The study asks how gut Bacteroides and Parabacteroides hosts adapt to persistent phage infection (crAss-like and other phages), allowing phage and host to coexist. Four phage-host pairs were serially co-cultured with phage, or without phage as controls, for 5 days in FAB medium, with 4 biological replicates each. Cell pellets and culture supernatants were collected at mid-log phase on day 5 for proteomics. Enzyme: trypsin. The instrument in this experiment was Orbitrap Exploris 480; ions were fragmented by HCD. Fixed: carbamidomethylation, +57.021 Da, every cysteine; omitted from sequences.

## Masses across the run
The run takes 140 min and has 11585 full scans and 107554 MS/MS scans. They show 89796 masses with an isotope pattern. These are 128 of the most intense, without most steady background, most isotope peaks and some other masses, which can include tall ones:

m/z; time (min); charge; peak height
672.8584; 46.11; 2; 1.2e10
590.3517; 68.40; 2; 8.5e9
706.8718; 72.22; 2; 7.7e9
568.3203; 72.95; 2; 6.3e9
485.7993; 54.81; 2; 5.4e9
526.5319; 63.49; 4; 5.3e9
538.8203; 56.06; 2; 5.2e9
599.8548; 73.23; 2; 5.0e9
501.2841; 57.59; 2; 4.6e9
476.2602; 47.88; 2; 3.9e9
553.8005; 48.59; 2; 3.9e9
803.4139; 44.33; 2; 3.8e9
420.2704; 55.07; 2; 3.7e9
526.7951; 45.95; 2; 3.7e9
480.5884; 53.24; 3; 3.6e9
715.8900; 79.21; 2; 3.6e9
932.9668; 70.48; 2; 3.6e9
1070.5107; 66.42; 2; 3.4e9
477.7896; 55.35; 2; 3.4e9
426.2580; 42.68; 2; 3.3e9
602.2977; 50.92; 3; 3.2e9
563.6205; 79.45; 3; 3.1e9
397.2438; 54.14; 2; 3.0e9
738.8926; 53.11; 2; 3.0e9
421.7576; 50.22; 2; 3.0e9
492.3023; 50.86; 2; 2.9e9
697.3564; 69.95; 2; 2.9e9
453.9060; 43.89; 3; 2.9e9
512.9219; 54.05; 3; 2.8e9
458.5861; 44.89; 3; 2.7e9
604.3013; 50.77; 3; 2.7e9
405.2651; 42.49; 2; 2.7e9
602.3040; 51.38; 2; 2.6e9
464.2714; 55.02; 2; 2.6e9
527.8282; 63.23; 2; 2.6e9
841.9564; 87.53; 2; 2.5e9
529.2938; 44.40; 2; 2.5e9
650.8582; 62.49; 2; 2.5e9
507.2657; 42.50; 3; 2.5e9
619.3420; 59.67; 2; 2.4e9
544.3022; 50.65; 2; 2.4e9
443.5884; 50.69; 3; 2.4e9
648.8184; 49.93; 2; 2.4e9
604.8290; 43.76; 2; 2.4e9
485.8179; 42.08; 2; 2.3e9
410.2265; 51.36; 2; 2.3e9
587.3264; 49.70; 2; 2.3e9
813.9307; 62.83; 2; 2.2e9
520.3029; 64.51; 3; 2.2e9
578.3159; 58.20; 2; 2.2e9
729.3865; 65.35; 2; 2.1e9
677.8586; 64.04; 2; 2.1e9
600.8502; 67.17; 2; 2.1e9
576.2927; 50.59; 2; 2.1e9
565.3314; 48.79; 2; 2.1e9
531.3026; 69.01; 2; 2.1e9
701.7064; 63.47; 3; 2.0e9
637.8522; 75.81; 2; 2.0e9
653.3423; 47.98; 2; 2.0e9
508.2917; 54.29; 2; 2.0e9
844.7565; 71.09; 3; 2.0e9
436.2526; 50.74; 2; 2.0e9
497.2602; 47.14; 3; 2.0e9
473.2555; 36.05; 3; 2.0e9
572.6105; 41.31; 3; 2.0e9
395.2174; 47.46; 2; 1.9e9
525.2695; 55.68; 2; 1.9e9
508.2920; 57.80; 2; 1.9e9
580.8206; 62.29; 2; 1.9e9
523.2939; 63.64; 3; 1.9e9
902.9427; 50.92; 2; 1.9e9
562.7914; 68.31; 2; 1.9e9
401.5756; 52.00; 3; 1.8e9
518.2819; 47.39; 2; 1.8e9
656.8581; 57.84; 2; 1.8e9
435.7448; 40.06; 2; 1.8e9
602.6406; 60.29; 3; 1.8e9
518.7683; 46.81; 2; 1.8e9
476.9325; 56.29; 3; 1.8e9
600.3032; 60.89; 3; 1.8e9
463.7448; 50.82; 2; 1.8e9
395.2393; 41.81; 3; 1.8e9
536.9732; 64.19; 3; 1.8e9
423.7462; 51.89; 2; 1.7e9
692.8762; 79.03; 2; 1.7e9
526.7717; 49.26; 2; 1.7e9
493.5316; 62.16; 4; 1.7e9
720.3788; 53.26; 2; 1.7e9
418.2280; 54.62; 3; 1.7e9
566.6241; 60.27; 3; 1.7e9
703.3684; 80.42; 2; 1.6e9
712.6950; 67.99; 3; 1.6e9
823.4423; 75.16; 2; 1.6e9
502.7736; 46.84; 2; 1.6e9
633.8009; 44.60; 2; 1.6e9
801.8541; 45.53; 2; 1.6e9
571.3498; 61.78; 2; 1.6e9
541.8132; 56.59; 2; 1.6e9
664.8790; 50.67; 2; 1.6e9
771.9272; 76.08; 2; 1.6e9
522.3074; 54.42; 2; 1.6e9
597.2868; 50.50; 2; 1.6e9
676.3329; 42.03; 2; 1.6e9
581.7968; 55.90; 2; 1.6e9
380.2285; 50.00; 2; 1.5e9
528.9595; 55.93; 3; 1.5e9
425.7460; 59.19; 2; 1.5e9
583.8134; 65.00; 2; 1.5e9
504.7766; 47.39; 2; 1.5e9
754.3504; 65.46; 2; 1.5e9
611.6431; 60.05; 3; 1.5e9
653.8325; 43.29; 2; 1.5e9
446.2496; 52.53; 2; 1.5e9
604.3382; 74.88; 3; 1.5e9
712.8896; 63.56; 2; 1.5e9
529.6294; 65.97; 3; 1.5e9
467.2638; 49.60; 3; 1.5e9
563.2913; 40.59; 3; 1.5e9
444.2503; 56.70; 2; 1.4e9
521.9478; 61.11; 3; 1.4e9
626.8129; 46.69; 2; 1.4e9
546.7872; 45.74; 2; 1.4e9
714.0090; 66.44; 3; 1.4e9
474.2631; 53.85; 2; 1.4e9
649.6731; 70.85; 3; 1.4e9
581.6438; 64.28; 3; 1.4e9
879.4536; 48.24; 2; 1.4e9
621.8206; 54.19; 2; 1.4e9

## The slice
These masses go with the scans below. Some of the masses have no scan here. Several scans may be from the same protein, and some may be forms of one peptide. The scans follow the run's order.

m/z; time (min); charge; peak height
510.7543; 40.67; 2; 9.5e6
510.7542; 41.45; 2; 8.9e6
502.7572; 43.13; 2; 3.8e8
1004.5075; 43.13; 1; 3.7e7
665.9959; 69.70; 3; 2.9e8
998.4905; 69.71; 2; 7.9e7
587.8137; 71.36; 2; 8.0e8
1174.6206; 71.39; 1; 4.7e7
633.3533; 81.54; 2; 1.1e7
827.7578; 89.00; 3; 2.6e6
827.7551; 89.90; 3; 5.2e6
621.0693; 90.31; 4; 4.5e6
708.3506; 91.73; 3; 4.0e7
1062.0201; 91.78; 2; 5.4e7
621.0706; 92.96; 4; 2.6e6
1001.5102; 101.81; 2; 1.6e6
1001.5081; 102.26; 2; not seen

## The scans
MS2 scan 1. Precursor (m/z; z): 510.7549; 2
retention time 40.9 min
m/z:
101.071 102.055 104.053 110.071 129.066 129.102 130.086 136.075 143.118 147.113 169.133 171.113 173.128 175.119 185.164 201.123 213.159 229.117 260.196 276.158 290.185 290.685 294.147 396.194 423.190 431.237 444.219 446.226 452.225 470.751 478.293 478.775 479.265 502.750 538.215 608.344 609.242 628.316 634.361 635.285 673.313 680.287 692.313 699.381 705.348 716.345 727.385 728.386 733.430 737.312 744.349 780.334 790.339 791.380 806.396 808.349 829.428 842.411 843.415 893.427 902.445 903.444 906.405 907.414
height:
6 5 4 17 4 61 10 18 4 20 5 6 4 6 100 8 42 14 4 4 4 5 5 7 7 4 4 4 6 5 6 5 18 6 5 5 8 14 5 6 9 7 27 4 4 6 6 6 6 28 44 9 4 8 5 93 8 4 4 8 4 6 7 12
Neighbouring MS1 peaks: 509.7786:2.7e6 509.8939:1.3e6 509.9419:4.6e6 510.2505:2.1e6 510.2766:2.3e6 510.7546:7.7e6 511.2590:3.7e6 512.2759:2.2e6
Assignments: 147.113 is y1, 276.158 is y2, 423.190 is y3, 538.215 is y4, 680.287 is y6, 737.312 is y7, 808.349 is y8, 907.414 is y9, 213.159 is b2, 129.102 is y1-H2O, 130.086 is y1-NH3, 673.313 is y7-CH4SO, 744.349 is y8-CH4SO, 790.339 is y8-H2O, 843.415 is y9-CH4SO, 185.164 is a2, 101.071 is int(AG-CO), 129.066 is int(AG), 143.118 is int(VA-CO), 171.113 is int(VA), 102.055 is E immonium, 104.053 is M immonium
Putative peptide: LVAGAADM[+15.9949]EK
Match confidence: 0.99
From: Glucose-6-phosphate isomerase (pgi, A0A3E4KYN7, Bacteroides intestinalis)

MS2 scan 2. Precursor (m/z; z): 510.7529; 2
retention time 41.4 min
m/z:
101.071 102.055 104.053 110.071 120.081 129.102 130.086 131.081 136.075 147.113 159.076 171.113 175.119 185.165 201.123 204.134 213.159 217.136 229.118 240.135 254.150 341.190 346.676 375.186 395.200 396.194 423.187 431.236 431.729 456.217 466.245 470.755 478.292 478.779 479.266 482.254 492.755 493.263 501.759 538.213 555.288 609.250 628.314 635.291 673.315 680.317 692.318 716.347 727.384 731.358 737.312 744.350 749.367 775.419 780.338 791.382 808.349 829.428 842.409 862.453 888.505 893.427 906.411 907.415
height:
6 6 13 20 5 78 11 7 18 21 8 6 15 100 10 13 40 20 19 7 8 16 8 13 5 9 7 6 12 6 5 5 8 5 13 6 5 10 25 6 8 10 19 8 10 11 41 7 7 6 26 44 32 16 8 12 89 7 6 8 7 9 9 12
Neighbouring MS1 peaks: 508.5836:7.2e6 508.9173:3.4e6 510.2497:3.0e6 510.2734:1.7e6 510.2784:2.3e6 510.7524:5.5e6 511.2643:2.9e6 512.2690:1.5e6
Same precursor as scan 1 and at about the same time. Recurring here: scan 1's b2, y1, y3, y4, y7, y8 and y9.
Assignments: 147.113 is y1, 423.187 is y3, 538.213 is y4, 609.250 is y5, 737.312 is y7, 808.349 is y8, 907.415 is y9, 213.159 is b2, 129.102 is y1-H2O, 130.086 is y1-NH3, 673.315 is y7-CH4SO, 744.350 is y8-CH4SO, 185.165 is a2, 102.055 is E immonium, 104.053 is M immonium
Putative peptide: LVAGAADM[+15.9949]EK
Match confidence: 0.99
From: Glucose-6-phosphate isomerase (pgi, A0A3E4KYN7, Bacteroides intestinalis)

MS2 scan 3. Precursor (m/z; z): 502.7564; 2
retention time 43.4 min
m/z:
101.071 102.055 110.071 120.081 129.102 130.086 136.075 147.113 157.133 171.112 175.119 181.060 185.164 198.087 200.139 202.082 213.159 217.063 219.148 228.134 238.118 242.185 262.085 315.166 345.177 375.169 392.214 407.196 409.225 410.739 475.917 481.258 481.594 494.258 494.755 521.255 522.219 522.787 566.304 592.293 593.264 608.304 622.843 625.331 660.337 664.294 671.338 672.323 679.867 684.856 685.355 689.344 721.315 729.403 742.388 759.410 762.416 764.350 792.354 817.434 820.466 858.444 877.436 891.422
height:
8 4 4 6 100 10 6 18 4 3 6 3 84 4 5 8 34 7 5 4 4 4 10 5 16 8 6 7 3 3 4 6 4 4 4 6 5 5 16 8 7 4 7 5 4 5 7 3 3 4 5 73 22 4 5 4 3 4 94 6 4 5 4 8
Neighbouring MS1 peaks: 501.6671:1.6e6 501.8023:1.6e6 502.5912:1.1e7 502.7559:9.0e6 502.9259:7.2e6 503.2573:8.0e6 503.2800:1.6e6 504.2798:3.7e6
Against scan 2, this peptide measures about 15.99 Da lighter. Recurring here: that scan's b2 and y1. Shifted by that mass: scan 2's y3 to 407.196, y4 to 522.219, y5 to 593.264, y7 to 721.315, y8 to 792.354.
Assignments: 147.113 is y1, 407.196 is y3, 522.219 is y4, 593.264 is y5, 664.294 is y6, 721.315 is y7, 792.354 is y8, 891.422 is y9, 213.159 is b2, 129.102 is y1-H2O, 130.086 is y1-NH3, 185.164 is a2, 228.134 is int(VAG), 102.055 is E immonium
Putative peptide: LVAGAADMEK
Match confidence: 0.99
From: Glucose-6-phosphate isomerase (pgi, A0A3E4KYN7, Bacteroides intestinalis)
Probable second peptide in the scan: M[+15.9949]NLSNLKPAEGSTK/3 at m/z 502.59, with 262.085 is b2, 375.169 is b3, 392.214 is y4, 521.255 is y5, 592.293 is y6, 689.344 is y7

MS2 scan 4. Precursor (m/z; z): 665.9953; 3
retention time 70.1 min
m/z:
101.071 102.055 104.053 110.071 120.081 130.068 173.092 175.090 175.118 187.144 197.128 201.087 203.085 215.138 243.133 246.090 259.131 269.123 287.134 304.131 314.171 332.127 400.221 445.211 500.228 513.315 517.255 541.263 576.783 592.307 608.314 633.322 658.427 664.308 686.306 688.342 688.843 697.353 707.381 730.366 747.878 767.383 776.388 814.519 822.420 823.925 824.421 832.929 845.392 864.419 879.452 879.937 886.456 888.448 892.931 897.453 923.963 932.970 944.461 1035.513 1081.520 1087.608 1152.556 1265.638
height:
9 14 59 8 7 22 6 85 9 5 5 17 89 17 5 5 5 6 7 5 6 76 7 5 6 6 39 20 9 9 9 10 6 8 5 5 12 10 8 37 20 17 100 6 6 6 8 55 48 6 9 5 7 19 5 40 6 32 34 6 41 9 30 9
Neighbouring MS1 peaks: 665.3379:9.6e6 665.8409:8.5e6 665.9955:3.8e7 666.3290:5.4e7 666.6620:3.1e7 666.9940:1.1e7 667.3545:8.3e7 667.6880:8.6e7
Assignments: 175.118 is y1, 517.255 is y4, 259.131 is y4^2, 730.366 is y7, 845.392 is y8, 944.461 is y9, 1081.520 is y10, 541.263 is y10^2, 1152.556 is y11, 576.783 is y11^2, 1265.638 is y12, 633.322 is y12^2, 697.353 is y13^2, 747.878 is y14^2, 776.388 is y15^2, 832.929 is y16^2, 897.453 is y17^2, 932.970 is y18^2, 203.085 is b2, 332.127 is b3, 445.211 is b4, 500.228 is y4-NH3, 688.342 is y13-H2O^2, 688.843 is y13-NH3^2, 767.383 is y15-H2O^2, 823.925 is y16-H2O^2, 824.421 is y16-NH3^2, 888.448 is y17-H2O^2, 923.963 is y18-H2O^2, 175.090 is a2, 304.131 is a3, 173.092 is int(AE-CO), 197.128 is int(VP), 201.087 is int(AE), 215.138 is int(EL-CO), 243.133 is int(EL), 246.090 is int(NM), 269.123 is int(GTQ-H2O), 287.134 is int(GTQ), 314.171 is int(AEL), 400.221 is int(LGTQ), 101.071 is Q immonium, 102.055 is E immonium, 104.053 is M immonium, 110.071 is H immonium
Putative peptide: MAELGTQLAHVDGGVPNMR
Match confidence: 0.99
From: Glucose-6-phosphate isomerase (pgi, A0A3E4KYN7, Bacteroides intestinalis)

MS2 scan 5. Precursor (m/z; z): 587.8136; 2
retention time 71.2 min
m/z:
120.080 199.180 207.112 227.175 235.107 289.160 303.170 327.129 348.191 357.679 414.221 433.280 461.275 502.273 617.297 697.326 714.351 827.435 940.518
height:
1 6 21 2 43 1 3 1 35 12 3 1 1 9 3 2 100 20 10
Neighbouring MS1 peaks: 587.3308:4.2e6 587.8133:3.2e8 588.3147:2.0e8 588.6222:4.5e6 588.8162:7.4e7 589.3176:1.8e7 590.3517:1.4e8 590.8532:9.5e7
Assignments: 289.160 is y3, 502.273 is y5, 617.297 is y6, 714.351 is y7, 357.679 is y7^2, 827.435 is y8, 414.221 is y8^2, 940.518 is y9, 235.107 is b2, 348.191 is b3, 461.275 is b4, 697.326 is y7-NH3, 207.112 is a2, 433.280 is a4, 199.180 is int(II-CO), 227.175 is int(II), 327.129 is int(PDN), 120.080 is F immonium
Putative peptide: SFIIPDNVGGR
Match confidence: 0.98
From: Glucose-6-phosphate isomerase (pgi, A0A3E4KYN7, Bacteroides intestinalis)

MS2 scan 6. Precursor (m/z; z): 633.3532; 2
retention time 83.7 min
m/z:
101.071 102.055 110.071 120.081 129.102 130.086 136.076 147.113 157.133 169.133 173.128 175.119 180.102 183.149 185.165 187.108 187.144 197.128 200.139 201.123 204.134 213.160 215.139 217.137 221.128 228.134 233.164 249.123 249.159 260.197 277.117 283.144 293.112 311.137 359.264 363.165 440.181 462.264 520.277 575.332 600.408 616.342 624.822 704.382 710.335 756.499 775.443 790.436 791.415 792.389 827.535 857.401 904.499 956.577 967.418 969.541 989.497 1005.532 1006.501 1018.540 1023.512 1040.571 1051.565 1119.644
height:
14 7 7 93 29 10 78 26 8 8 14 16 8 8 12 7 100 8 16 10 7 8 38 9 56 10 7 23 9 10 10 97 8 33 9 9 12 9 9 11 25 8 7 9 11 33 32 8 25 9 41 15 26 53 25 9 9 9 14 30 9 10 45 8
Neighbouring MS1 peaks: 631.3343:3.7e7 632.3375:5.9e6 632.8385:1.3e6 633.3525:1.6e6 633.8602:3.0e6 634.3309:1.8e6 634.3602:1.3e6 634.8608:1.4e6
Assignments: 147.113 is y1, 904.499 is y8, 1051.565 is y9, 215.139 is b2, 129.102 is y1-H2O, 130.086 is y1-NH3, 197.128 is b2-H2O, 187.144 is a2, 102.055 is E immonium, 120.081 is F immonium
Putative peptide: TIFETVISVEK
Match confidence: 0.99
From: Glucose-6-phosphate isomerase (pgi, A0A3E4KYN7, Bacteroides intestinalis)

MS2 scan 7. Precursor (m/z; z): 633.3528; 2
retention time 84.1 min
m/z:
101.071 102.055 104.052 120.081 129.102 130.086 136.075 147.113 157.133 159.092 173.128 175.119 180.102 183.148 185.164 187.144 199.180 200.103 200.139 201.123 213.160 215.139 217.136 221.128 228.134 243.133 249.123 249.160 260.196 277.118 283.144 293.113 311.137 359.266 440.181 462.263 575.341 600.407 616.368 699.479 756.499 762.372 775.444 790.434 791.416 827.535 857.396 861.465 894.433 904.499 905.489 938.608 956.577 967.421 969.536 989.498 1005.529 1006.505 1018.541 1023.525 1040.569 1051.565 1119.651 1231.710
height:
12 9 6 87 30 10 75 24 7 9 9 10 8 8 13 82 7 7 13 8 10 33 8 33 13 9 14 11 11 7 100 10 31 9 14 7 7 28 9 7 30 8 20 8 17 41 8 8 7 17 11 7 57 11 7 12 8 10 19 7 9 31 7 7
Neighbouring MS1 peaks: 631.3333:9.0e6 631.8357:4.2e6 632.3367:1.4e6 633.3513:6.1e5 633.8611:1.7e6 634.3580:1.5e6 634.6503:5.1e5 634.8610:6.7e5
Same precursor as scan 6 and at about the same time. Shared peaks include that scan's b2, y1, y8 and y9.
Assignments: 147.113 is y1, 575.341 is y5, 904.499 is y8, 1051.565 is y9, 215.139 is b2, 129.102 is y1-H2O, 130.086 is y1-NH3, 187.144 is a2, 102.055 is E immonium, 120.081 is F immonium
Putative peptide: TIFETVISVEK
Match confidence: 0.99
From: Glucose-6-phosphate isomerase (pgi, A0A3E4KYN7, Bacteroides intestinalis)
Probable second peptide in the scan: FYEAGVGAIVLK/2 at m/z 633.86, with 260.196 is y2, 311.137 is b2, 359.266 is y3, 440.181 is b3, 600.407 is y6, 699.479 is y7, 756.499 is y8, 827.535 is y9, 956.577 is y10

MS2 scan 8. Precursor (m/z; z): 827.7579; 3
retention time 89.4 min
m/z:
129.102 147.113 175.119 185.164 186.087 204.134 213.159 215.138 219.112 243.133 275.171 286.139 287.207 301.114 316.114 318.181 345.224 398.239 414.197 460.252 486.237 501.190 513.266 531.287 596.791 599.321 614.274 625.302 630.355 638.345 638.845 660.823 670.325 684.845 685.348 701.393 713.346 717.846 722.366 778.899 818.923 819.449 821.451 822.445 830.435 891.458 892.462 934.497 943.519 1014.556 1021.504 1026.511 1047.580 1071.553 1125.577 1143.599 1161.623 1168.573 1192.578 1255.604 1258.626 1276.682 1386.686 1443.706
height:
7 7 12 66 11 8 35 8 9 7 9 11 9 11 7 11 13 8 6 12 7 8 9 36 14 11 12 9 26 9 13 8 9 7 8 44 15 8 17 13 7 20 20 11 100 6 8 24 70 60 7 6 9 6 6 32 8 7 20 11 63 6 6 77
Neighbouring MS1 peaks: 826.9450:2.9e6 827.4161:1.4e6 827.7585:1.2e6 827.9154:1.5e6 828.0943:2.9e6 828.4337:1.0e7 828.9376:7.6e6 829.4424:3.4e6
Assignments: 147.113 is y1, 204.134 is y2, 275.171 is y3, 934.497 is y9, 1047.580 is y10, 1161.623 is y11, 821.451 is b7, 625.302 is b11^2, 660.823 is b12^2, 717.846 is b13^2, 129.102 is y1-H2O, 1125.577 is y21-NH3^2
Putative peptide: VDHKLEVPSDEANLDGLNFLAGK
Match confidence: 0.90
From: Glucose-6-phosphate isomerase (pgi, A0A3E4KYN7, Bacteroides intestinalis)
Probable second peptide in the scan: VIGQDEAIEAVADAVR/2 at m/z 828.43, with 175.119 is y1, 213.159 is b2, 345.224 is y3, 398.239 is b4, 460.252 is y4, 513.266 is b5, 531.287 is y5, 630.355 is y6, 701.393 is y7, 713.346 is b7, 830.435 is y8, 943.519 is y9, 1014.556 is y10, 1026.511 is b10, 1143.599 is y11, 1258.626 is y12, 1386.686 is y13, 1443.706 is y14

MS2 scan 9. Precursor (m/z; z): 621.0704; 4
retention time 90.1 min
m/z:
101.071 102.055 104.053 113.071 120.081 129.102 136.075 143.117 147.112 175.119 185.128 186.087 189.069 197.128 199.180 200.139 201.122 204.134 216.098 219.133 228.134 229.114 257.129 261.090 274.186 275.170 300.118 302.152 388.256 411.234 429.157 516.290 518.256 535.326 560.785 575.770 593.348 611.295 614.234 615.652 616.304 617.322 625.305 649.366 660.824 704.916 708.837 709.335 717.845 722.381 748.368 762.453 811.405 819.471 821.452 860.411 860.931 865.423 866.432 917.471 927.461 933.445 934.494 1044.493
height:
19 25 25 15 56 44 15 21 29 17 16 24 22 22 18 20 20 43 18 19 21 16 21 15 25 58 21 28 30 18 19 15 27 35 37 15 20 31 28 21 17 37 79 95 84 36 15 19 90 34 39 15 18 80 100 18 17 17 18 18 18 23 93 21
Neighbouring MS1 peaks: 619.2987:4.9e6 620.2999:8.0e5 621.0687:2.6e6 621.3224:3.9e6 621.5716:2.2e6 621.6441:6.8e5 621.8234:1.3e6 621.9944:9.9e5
The same neutral mass as scan 8, at another charge. Shared peaks include scan 8's b7, b11^2, b12^2, b13^2, y1, y2, y3 and y9.
Assignments: 147.112 is y1, 204.134 is y2, 275.170 is y3, 388.256 is y4, 535.326 is y5, 649.366 is y6, 762.453 is y7, 819.471 is y8, 934.494 is y9, 722.381 is b6, 821.452 is b7, 411.234 is b7^2, 560.785 is b10^2, 625.305 is b11^2, 660.824 is b12^2, 717.845 is b13^2, 860.411 is b16^2, 129.102 is y1-H2O, 917.471 is y9-NH3, 616.304 is b11-H2O^2, 708.837 is b13-H2O^2, 709.335 is b13-NH3^2, 185.128 is int(LA), 186.087 is int(AN), 197.128 is int(VP), 200.139 is int(NL-CO), 228.134 is int(NL), 300.118 is int(PSD), 102.055 is E immonium, 120.081 is F immonium
Putative peptide: VDHKLEVPSDEANLDGLNFLAGK
Match confidence: 0.99
From: Glucose-6-phosphate isomerase (pgi, A0A3E4KYN7, Bacteroides intestinalis)

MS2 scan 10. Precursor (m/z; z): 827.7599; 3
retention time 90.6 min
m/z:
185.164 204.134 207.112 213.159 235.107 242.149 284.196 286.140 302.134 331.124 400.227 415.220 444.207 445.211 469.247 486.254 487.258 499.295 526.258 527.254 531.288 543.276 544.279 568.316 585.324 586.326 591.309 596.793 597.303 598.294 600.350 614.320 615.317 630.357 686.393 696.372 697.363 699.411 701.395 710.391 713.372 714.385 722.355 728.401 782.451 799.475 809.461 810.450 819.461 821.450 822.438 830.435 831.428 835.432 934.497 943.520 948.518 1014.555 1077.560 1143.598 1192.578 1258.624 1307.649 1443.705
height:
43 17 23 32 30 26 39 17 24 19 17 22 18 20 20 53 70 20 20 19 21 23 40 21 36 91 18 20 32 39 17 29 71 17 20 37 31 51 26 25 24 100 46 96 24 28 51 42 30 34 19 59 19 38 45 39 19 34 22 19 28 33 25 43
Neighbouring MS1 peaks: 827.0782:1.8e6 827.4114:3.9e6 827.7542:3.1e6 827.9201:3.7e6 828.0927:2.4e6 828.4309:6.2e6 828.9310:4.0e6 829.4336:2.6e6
The same neutral mass as scan 9, at another charge and at about the same time. The peaks in common include scan 9's b7, y2, y8 and y9.
Assignments: 204.134 is y2, 819.461 is y8, 934.497 is y9, 821.450 is b7, 1143.598 is y11-H2O
Putative peptide: VDHKLEVPSDEANLDGLNFLAGK
Match confidence: 0.60
From: Glucose-6-phosphate isomerase (pgi, A0A3E4KYN7, Bacteroides intestinalis), if the peptide is right
Probable second peptide in the scan: VIGQDEAIEAVADAVR/2 at m/z 828.43, with 213.159 is b2, 531.288 is y5, 630.357 is y6, 701.395 is y7, 830.435 is y8, 943.520 is y9, 1014.555 is y10, 1258.624 is y12, 1443.705 is y14

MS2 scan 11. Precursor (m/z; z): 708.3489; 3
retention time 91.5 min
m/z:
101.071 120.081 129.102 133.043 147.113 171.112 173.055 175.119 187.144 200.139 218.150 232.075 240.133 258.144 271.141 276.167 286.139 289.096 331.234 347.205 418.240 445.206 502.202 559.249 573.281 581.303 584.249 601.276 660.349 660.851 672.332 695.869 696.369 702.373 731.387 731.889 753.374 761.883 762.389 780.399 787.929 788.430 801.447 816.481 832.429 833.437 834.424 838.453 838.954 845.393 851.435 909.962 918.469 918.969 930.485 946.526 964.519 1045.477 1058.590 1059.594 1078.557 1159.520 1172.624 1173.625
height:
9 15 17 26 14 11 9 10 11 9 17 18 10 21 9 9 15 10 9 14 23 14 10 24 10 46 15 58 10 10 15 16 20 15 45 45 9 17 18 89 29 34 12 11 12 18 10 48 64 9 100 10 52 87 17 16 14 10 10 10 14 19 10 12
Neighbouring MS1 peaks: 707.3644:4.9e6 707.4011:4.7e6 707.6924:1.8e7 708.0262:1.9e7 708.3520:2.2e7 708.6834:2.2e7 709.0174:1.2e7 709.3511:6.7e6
Assignments: 175.119 is y1, 276.167 is y2, 347.205 is y3, 418.240 is y4, 581.303 is y5, 780.399 is y7, 851.435 is y8, 964.519 is y9, 1078.557 is y10, 761.883 is y14^2, 232.075 is b2, 289.096 is b3, 502.202 is b5, 601.276 is b6, 845.393 is b8, 1045.477 is b10, 1159.520 is b11, 762.389 is y7-H2O, 753.374 is y14-NH3^2, 584.249 is b6-NH3, 573.281 is a6, 271.141 is int(GVN), 445.206 is int(PFAE), 559.249 is int(PFAEN), 672.332 is int(PFAENL), 101.071 is Q immonium, 120.081 is F immonium, 133.043 is C(cam) immonium
Putative peptide: ACGVNVPFAENLAAQYAATR
Match confidence: 0.99
From: Glucose-6-phosphate isomerase (pgi, A0A3E4KYN7, Bacteroides intestinalis)

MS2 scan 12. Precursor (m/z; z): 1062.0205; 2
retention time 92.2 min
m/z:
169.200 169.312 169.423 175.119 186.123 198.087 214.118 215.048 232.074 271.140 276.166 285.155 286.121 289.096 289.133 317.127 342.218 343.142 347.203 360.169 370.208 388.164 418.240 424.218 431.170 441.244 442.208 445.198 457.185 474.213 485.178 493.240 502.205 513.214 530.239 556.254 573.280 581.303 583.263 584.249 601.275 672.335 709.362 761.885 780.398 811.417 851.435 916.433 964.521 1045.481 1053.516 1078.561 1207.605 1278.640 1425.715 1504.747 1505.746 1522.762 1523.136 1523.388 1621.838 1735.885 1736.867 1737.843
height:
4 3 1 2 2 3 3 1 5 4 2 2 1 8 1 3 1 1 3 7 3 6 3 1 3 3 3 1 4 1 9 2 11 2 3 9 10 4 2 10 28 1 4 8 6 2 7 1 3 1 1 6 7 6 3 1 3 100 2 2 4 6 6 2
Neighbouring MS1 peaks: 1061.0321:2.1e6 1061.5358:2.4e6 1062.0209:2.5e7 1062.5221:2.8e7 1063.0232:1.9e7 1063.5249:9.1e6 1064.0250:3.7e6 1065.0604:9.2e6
Same neutral mass as scan 11, at another charge. Recurring here: that scan's y3, y4, y5, y7, y8, y9, y10 and y14^2.
Assignments: 175.119 is y1, 276.166 is y2, 347.203 is y3, 418.240 is y4, 581.303 is y5, 709.362 is y6, 780.398 is y7, 851.435 is y8, 964.521 is y9, 1078.561 is y10, 1207.605 is y11, 1278.640 is y12, 1425.715 is y13, 1522.762 is y14, 761.885 is y14^2, 1621.838 is y15, 811.417 is y15^2, 1735.885 is y16, 232.074 is b2, 289.096 is b3, 388.164 is b4, 502.205 is b5, 601.275 is b6, 916.433 is b9, 1045.481 is b10, 1504.747 is y14-H2O, 1505.746 is y14-NH3, 485.178 is b5-NH3, 583.263 is b6-H2O, 584.249 is b6-NH3, 360.169 is a4, 474.213 is a5, 573.280 is a6, 186.123 is int(VN-CO), 214.118 is int(VN), 271.140 is int(GVN), 317.127 is int(CGV), 370.208 is int(GVNV), 431.170 is int(CGVN), 672.335 is int(PFAENL)
Putative peptide: ACGVNVPFAENLAAQYAATR
Match confidence: 0.99
From: Glucose-6-phosphate isomerase (pgi, A0A3E4KYN7, Bacteroides intestinalis)

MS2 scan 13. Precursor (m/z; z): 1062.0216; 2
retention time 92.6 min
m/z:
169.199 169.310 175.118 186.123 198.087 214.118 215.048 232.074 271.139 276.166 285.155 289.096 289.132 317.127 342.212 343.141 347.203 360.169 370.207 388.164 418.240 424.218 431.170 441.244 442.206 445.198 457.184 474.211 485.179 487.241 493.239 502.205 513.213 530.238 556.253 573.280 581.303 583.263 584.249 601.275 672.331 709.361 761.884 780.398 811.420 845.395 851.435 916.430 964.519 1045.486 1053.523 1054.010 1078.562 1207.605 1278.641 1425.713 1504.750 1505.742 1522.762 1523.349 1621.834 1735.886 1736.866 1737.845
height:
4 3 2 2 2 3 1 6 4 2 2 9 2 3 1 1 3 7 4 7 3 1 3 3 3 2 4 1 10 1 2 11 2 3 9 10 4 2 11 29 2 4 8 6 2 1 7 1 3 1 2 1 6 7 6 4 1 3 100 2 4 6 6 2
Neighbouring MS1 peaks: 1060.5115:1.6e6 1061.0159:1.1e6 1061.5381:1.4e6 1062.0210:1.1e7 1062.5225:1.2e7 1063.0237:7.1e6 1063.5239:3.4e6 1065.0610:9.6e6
The same precursor as scan 12 and at about the same time. Recurring here: scan 12's y11, y12, y13, y14, y14^2, y15, y15^2 and y16.
Assignments: 175.118 is y1, 276.166 is y2, 347.203 is y3, 418.240 is y4, 581.303 is y5, 709.361 is y6, 780.398 is y7, 851.435 is y8, 964.519 is y9, 1078.562 is y10, 1207.605 is y11, 1278.641 is y12, 1425.713 is y13, 1522.762 is y14, 761.884 is y14^2, 1621.834 is y15, 811.420 is y15^2, 1735.886 is y16, 232.074 is b2, 289.096 is b3, 388.164 is b4, 502.205 is b5, 601.275 is b6, 845.395 is b8, 916.430 is b9, 1504.750 is y14-H2O, 1505.742 is y14-NH3, 485.179 is b5-NH3, 583.263 is b6-H2O, 584.249 is b6-NH3, 360.169 is a4, 474.211 is a5, 573.280 is a6, 186.123 is int(VN-CO), 214.118 is int(VN), 271.139 is int(GVN), 317.127 is int(CGV), 370.207 is int(GVNV), 431.170 is int(CGVN), 672.331 is int(PFAENL)
Putative peptide: ACGVNVPFAENLAAQYAATR
Match confidence: 0.99
From: Glucose-6-phosphate isomerase (pgi, A0A3E4KYN7, Bacteroides intestinalis)

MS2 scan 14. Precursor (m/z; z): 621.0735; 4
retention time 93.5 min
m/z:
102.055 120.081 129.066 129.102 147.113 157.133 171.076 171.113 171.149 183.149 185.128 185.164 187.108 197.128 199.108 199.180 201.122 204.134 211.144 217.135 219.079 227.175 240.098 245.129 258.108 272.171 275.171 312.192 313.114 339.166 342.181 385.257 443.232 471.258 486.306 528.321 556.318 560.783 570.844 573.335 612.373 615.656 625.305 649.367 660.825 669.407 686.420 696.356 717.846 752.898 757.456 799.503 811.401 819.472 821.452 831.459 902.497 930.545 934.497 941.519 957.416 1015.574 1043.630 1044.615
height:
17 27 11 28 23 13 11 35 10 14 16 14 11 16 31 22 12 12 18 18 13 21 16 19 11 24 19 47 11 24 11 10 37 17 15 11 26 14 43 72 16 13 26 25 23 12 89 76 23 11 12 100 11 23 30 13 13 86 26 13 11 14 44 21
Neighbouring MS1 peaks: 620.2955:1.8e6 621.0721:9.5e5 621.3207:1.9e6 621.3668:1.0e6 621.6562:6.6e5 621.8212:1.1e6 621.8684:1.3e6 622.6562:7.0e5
The same precursor as scan 9, but 3 min later. The peaks in common include that scan's b12^2, b13^2, y1, y2, y3, y6, y8 and y9.
Assignments: 147.113 is y1, 204.134 is y2, 275.171 is y3, 649.367 is y6, 819.472 is y8, 934.497 is y9, 821.452 is b7, 560.783 is b10^2, 625.305 is b11^2, 660.825 is b12^2, 717.846 is b13^2, 129.102 is y1-H2O, 187.108 is a2, 102.055 is E immonium, 120.081 is F immonium
Putative peptide: VDHKLEVPSDEANLDGLNFLAGK
Match confidence: 0.99
From: Glucose-6-phosphate isomerase (pgi, A0A3E4KYN7, Bacteroides intestinalis)
Probable second peptide in the scan: TPLMLLSTLPR/2 at m/z 621.37, with 199.108 is b2, 272.171 is y2, 312.192 is b3, 385.257 is y3, 443.232 is b4, 486.306 is y4, 556.318 is b5, 573.335 is y5, 686.420 is y6, 799.503 is y7, 930.545 is y8, 1043.630 is y9

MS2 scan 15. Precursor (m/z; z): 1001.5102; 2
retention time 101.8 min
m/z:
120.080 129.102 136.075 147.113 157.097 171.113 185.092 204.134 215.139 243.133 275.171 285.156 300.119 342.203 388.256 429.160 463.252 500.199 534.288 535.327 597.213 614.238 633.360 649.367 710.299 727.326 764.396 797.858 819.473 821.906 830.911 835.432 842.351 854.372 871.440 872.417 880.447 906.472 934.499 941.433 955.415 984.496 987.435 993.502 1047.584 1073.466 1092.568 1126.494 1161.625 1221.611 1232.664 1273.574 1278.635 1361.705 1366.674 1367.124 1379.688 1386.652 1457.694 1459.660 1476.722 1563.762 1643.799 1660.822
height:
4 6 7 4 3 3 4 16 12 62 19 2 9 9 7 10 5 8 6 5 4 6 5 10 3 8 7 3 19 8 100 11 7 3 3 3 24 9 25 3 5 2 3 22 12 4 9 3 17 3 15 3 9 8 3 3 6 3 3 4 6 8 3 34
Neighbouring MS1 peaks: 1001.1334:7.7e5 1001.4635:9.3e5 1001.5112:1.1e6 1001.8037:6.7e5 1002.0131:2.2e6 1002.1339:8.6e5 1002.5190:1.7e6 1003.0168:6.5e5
Compared with scan 8, this peptide measures about 479.25 Da lighter. Recurring here: that scan's y1, y2, y3, y9, y10 and y11. Moved by the same mass: that scan's b7 to 342.203 (b3 here).
Assignments: 147.113 is y1, 204.134 is y2, 275.171 is y3, 388.256 is y4, 535.327 is y5, 649.367 is y6, 819.473 is y8, 934.499 is y9, 1047.584 is y10, 1161.625 is y11, 1232.664 is y12, 1361.705 is y13, 1476.722 is y14, 1563.762 is y15, 1660.822 is y16, 830.911 is y16^2, 880.447 is y17^2, 243.133 is b2, 342.203 is b3, 129.102 is y1-H2O, 1643.799 is y16-NH3, 821.906 is y16-H2O^2, 871.440 is y17-H2O^2, 215.139 is a2, 157.097 is int(PS-CO), 185.092 is int(PS), 285.156 is int(GLN), 300.119 is int(PSD), 429.160 is int(PSDE), 500.199 is int(PSDEA), 614.238 is int(PSDEAN), 120.080 is F immonium
Putative peptide: LEVPSDEANLDGLNFLAGK
Match confidence: 0.99
From: Glucose-6-phosphate isomerase (pgi, A0A3E4KYN7, Bacteroides intestinalis)
Probable second peptide in the scan: IGVGAENCADKESGAYTGEVSAAMVASTGAK/3 at m/z 1001.13, with 171.113 is b2, 463.252 is y5, 534.288 is y6, 633.360 is y7, 764.396 is y8, 835.432 is y9, 906.472 is y10, 993.502 is y11, 1092.568 is y12, 1221.611 is y13, 1278.635 is y14, 1379.688 is y15

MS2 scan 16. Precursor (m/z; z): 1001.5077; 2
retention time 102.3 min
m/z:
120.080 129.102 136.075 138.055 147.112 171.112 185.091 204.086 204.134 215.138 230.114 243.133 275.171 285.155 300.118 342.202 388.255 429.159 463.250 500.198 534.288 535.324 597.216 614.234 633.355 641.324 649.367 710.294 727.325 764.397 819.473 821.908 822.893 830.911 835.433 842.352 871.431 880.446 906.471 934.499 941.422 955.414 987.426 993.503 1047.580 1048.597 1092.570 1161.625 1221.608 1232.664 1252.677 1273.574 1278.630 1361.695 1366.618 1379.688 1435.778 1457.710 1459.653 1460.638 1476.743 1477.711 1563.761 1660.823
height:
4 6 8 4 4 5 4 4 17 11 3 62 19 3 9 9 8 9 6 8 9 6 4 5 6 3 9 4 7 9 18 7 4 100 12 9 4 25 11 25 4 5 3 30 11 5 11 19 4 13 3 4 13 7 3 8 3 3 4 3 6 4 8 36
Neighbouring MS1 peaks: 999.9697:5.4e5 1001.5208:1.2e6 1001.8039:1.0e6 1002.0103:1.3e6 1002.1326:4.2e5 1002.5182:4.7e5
The same precursor as scan 15. Shared peaks include that scan's y11, y12, y13, y14, y15, y16, y16^2 and y17^2.
Assignments: 147.112 is y1, 204.134 is y2, 275.171 is y3, 388.255 is y4, 535.324 is y5, 649.367 is y6, 819.473 is y8, 934.499 is y9, 1047.580 is y10, 1161.625 is y11, 1232.664 is y12, 1361.695 is y13, 1476.743 is y14, 1563.761 is y15, 1660.823 is y16, 830.911 is y16^2, 880.446 is y17^2, 243.133 is b2, 342.202 is b3, 129.102 is y1-H2O, 821.908 is y16-H2O^2, 215.138 is a2, 185.091 is int(PS), 285.155 is int(GLN), 300.118 is int(PSD), 429.159 is int(PSDE), 500.198 is int(PSDEA), 120.080 is F immonium
Putative peptide: LEVPSDEANLDGLNFLAGK
Match confidence: 0.99
From: Glucose-6-phosphate isomerase (pgi, A0A3E4KYN7, Bacteroides intestinalis)
Probable second peptide in the scan: IGVGAENCADKESGAYTGEVSAAMVASTGAK/3 at m/z 1001.13, with 171.112 is b2, 463.250 is y5, 534.288 is y6, 633.355 is y7, 641.324 is b7, 764.397 is y8, 835.433 is y9, 906.471 is y10, 993.503 is y11, 1092.570 is y12, 1221.608 is y13, 1278.630 is y14, 1379.688 is y15, 1459.653 is b15

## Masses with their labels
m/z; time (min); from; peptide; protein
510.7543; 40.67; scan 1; LVAGAADM[+15.9949]EK; pgi
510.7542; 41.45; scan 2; LVAGAADM[+15.9949]EK; pgi
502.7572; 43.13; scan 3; LVAGAADMEK; pgi
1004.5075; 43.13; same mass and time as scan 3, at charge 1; LVAGAADMEK; pgi
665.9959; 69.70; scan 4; MAELGTQLAHVDGGVPNMR; pgi
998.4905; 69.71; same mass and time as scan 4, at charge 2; MAELGTQLAHVDGGVPNMR; pgi
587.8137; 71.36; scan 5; SFIIPDNVGGR; pgi
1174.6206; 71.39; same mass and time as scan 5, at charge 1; SFIIPDNVGGR; pgi
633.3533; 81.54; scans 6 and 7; TIFETVISVEK; pgi
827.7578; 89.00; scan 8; VDHKLEVPSDEANLDGLNFLAGK; pgi
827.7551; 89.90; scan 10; VDHKLEVPSDEANLDGLNFLAGK (uncertain); pgi, if the peptide is right
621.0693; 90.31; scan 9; VDHKLEVPSDEANLDGLNFLAGK; pgi
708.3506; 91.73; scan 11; ACGVNVPFAENLAAQYAATR; pgi
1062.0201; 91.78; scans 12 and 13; ACGVNVPFAENLAAQYAATR; pgi
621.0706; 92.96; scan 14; VDHKLEVPSDEANLDGLNFLAGK; pgi
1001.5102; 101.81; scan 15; LEVPSDEANLDGLNFLAGK; pgi
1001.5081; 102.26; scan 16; LEVPSDEANLDGLNFLAGK; pgi

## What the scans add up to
- Scans 1, 2, 3, 4, 5, 6, 7, 8, 9, 11, 12, 13, 14, 15 and 16: 7 peptides of Glucose-6-phosphate isomerase (pgi, A0A3E4KYN7, Bacteroides intestinalis). These scans cover residues 193-203, 225-254, 320-353 and 361-379 of its 445 residues. Scan 10 may belong here too.